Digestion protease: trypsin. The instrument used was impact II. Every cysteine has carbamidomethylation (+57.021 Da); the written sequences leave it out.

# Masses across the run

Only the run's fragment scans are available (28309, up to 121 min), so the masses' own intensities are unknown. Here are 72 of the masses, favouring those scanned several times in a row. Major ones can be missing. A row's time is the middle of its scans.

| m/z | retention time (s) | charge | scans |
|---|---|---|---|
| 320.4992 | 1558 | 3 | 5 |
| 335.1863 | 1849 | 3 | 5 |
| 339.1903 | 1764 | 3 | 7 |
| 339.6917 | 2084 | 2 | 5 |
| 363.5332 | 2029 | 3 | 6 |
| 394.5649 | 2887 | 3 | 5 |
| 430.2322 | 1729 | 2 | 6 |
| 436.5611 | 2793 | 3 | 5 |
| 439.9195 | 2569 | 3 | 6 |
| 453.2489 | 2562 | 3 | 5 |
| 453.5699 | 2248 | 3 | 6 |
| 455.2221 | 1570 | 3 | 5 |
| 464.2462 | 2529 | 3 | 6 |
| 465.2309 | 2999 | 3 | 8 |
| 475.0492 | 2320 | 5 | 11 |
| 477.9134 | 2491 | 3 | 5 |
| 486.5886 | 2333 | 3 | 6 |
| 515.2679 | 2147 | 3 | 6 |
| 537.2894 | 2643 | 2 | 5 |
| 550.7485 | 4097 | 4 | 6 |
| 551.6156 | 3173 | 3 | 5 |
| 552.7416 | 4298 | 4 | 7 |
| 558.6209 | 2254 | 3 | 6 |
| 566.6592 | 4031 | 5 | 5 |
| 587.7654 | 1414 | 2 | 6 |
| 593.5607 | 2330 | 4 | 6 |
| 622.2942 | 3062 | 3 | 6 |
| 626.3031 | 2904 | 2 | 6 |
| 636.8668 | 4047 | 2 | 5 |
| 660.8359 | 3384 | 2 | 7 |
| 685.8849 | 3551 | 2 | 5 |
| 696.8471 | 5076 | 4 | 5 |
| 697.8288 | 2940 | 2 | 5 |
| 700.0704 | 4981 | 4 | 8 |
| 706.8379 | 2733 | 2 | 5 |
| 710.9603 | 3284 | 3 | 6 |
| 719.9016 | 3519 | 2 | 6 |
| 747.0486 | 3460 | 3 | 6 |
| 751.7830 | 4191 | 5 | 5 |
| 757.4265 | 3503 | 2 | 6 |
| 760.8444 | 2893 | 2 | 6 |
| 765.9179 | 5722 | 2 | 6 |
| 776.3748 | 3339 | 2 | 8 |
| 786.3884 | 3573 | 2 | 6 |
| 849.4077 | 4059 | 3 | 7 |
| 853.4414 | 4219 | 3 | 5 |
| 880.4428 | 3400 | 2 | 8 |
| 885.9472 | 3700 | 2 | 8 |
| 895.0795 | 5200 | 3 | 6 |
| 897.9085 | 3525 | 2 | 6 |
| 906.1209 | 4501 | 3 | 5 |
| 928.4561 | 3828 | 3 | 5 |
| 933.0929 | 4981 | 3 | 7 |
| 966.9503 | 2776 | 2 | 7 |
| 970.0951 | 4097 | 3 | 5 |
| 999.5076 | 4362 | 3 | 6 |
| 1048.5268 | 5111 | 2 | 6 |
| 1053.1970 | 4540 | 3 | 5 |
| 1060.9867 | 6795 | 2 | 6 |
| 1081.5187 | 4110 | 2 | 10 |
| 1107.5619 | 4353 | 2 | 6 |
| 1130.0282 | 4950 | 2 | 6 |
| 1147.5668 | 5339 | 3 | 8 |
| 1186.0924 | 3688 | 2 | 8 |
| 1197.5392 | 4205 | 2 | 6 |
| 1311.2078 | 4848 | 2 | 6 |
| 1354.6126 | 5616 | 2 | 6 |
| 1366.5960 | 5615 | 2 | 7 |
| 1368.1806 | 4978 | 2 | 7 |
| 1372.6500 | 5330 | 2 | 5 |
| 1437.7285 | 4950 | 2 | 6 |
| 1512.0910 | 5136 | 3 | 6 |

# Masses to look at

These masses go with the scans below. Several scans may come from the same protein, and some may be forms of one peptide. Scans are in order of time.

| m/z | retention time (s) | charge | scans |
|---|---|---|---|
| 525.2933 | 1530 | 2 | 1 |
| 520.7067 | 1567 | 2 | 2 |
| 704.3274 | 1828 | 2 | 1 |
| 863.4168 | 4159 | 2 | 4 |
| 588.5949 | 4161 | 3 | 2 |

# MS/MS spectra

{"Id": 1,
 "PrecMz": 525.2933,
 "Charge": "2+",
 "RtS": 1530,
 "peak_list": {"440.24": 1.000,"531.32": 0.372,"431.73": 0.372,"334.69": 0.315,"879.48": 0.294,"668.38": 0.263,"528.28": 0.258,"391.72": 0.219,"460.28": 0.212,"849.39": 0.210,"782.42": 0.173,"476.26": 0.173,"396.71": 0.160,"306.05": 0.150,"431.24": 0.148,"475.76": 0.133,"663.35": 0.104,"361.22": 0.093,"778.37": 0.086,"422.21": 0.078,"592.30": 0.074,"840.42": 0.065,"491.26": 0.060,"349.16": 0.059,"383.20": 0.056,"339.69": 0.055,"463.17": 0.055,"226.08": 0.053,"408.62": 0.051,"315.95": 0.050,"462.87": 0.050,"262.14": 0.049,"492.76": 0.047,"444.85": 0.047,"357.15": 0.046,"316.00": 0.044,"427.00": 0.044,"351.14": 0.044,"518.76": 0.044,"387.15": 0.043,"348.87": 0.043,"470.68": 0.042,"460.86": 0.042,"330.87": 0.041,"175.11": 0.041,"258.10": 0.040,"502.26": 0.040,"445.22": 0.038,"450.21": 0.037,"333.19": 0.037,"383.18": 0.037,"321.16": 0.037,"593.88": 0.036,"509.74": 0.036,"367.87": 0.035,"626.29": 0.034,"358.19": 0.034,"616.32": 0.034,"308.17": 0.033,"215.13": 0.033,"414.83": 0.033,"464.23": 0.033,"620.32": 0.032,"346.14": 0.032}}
Best match: VAPNHAVVSR
Confidence: confident, 99%
Explained peaks: 308.17 = internal-HAV; 334.69 = y6++; 349.16 = internal-PNH; 361.22 = y3; 383.20 = y7-NH3++; 391.72 = y7++; 422.21 = internal-NHAV; 431.24 = y8-H2O++; 431.73 = y8-NH3++; 440.24 = y8++; 460.28 = y4; 475.76 = y9++; 531.32 = y5; 668.38 = y6; 782.42 = y7; 879.48 = y8

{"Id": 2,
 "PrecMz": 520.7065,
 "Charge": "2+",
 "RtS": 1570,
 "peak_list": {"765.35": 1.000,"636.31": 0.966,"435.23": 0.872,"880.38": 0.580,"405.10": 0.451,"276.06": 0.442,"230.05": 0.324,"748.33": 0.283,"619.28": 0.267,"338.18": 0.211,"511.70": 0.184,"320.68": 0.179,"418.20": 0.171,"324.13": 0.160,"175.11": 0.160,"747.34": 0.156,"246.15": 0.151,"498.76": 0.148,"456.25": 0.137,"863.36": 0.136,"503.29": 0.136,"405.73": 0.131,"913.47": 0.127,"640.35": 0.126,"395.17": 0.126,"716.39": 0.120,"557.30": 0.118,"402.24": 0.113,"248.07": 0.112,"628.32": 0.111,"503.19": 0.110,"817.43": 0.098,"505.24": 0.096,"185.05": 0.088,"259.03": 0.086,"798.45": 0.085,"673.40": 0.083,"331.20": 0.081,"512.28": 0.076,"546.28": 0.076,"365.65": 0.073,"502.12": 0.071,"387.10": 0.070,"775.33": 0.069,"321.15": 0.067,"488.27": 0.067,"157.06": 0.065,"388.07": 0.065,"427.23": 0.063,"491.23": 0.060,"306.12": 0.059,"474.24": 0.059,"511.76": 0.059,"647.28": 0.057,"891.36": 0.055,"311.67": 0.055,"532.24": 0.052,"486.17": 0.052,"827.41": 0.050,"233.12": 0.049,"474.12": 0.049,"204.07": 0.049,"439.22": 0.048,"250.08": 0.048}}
Best match: CDENSPYR
Confidence: confident, 99%
Explained peaks: 175.11 = y1; 248.07 = a2; 276.06 = b2; 321.15 = y2-NH3; 338.18 = y2; 387.10 = b3-H2O; 405.10 = b3; 418.20 = y3-NH3; 435.23 = y3; 502.12 = b4-NH3; 505.24 = y4-NH3; 511.70 = prec-H2O++; 619.28 = y5-NH3; 636.31 = y5; 747.34 = y6-H2O; 748.33 = y6-NH3; 765.35 = y6; 863.36 = y7-NH3; 880.38 = y7

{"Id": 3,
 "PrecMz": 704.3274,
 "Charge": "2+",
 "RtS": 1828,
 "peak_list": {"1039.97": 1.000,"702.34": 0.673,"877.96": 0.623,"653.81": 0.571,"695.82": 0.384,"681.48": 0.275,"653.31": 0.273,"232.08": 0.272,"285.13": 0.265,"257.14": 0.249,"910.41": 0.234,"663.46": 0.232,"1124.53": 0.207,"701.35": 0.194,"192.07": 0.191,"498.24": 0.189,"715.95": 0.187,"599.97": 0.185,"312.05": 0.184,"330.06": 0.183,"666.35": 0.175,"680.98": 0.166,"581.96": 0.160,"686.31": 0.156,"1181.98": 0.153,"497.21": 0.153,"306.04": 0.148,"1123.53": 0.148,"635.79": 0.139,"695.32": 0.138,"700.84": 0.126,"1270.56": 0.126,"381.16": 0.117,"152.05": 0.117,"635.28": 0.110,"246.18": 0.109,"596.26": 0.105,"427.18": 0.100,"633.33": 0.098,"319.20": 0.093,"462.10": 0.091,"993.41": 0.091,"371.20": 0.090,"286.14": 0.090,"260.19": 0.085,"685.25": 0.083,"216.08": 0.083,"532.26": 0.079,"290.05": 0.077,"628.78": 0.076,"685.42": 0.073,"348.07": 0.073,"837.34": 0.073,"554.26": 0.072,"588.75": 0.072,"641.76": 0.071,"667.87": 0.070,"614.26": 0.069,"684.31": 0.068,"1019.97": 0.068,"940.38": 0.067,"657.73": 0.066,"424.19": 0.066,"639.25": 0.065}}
Best match: HMKTHSEGKSHE
Confidence: fairly confident, 85%
Also possible: something else (doubtful, 15%)
Explained peaks: 497.21 = y9-H2O++; 498.24 = b4; 635.79 = y11++; 686.31 = y6; 695.32 = prec-H2O++; 695.82 = prec-NH3++; 910.41 = y8; 993.41 = y9-H2O; 1123.53 = b10; 1270.56 = y11

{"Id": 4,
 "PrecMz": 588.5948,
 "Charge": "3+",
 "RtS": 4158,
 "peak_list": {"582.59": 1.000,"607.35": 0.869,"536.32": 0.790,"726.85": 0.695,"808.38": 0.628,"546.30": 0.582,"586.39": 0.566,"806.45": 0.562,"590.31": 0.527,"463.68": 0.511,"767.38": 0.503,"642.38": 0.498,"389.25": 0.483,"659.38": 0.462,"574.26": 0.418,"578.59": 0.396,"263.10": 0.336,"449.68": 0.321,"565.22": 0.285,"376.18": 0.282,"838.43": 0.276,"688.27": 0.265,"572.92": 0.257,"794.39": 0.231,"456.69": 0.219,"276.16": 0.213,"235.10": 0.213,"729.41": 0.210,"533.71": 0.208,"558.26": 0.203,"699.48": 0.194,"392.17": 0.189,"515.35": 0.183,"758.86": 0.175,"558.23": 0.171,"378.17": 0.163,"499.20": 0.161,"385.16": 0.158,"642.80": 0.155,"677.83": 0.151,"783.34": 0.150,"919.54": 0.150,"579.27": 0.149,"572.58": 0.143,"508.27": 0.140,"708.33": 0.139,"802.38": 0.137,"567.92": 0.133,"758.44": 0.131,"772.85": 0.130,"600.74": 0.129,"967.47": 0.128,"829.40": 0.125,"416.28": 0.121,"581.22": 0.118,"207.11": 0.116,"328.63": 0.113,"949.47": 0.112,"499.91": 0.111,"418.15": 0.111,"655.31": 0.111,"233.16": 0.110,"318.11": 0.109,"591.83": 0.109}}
Best match: CSTSPLLEACAFLTR with a calcium ion in place of two protons (+37.947 Da); the site is not settled
Confidence: fairly confident, 90%
Explained peaks: 389.25 = y3; 536.32 = y4; 582.59 = prec-H2O+++; 607.35 = y5; 708.33 = y12++; 758.86 = y13++; 767.38 = y6; 802.38 = y14++; 838.43 = y7

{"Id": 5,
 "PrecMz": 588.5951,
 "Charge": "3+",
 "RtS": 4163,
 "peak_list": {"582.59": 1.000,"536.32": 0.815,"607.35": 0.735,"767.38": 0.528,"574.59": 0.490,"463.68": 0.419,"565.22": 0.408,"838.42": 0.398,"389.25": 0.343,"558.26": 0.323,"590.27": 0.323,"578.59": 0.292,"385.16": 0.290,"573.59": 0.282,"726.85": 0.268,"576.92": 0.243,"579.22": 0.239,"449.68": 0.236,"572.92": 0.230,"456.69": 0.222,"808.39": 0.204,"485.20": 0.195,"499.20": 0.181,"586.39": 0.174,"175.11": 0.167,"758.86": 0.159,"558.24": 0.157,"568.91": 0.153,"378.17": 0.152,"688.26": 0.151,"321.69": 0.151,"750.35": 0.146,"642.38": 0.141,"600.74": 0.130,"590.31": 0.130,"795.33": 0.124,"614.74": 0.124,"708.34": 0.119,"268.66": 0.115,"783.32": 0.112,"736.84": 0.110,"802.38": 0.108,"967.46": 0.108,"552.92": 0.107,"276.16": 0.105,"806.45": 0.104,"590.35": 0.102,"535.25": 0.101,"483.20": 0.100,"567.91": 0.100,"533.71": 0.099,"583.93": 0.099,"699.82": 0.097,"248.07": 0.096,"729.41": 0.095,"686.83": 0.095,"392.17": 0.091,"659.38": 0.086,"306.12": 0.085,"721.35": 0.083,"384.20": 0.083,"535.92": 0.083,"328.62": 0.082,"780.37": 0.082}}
Same precursor as scan 4 and at about the same time. The peaks in common include scan 4's y3, y4, y5, y6, y7, y12++, y13++ and y14++.
Best match: CSTSPLLEACAFLTR + a calcium ion in place of two protons (+37.947 Da) (site open)
Confidence: fairly confident, 90%
Explained peaks: 248.07 = b2; 268.66 = y4++; 276.16 = y2; 384.20 = y6++; 389.25 = y3; 535.25 = y14+++; 536.32 = y4; 582.59 = prec-H2O+++; 607.35 = y5; 699.82 = y12-NH3++; 708.34 = y12++; 750.35 = y6-NH3; 758.86 = y13++; 767.38 = y6; 802.38 = y14++; 838.42 = y7

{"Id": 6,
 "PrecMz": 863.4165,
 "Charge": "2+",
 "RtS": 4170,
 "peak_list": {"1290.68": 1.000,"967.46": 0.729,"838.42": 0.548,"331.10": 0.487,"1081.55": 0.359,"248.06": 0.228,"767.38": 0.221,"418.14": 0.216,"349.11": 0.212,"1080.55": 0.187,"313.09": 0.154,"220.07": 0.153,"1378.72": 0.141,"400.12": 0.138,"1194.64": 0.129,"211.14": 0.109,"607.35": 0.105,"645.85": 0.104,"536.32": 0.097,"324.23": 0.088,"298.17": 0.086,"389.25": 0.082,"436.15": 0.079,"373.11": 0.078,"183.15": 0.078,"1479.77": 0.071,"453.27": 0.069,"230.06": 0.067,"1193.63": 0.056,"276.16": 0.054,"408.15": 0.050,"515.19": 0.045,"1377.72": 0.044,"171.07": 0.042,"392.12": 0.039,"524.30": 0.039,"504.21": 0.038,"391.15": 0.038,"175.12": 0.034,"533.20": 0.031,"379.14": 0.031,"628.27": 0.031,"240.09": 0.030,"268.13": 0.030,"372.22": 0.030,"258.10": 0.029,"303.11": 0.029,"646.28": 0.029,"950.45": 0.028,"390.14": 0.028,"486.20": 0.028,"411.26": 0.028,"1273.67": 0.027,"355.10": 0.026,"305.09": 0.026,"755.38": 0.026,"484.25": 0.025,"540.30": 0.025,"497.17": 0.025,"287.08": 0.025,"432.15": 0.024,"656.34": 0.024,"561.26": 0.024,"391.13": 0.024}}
Against scan 4, this peptide measures about 37.94 Da lighter. The peaks in common include scan 4's y3, y4, y5, y6 and y7.
Best match: CSTSPLLEACAFLTR
Confidence: confident, 99%
Explained peaks: 220.07 = a2; 230.06 = b2-H2O; 276.16 = y2; 303.11 = internal-ACA; 324.23 = internal-PLL; 331.10 = b3-H2O; 349.11 = b3; 372.22 = y3-NH3; 379.14 = internal-CAF; 389.25 = y3; 408.15 = a4; 411.26 = internal-SPLL; 418.14 = b4-H2O; 432.15 = internal-EACA; 436.15 = b4; 453.27 = internal-PLLE; 515.19 = b5-H2O; 524.30 = internal-PLLEA; 533.20 = b5; 536.32 = y4; 607.35 = y5; 628.27 = b6-H2O; 645.85 = y11++; 646.28 = b6; 767.38 = y6; 838.42 = y7; 967.46 = y8; 1080.55 = y9; 1193.63 = y10; 1273.67 = y11-NH3; 1290.68 = y11; 1377.72 = y12

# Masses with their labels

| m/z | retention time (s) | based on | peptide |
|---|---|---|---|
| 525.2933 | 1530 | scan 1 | VAPNHAVVSR |
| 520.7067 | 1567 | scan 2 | CDENSPYR |
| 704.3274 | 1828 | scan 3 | HMKTHSEGKSHE |
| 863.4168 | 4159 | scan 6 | CSTSPLLEACAFLTR |
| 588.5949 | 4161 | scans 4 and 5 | CSTSPLLEACAFLTR and a calcium ion in place of two protons (+37.947 Da), position not fixed by the fragments |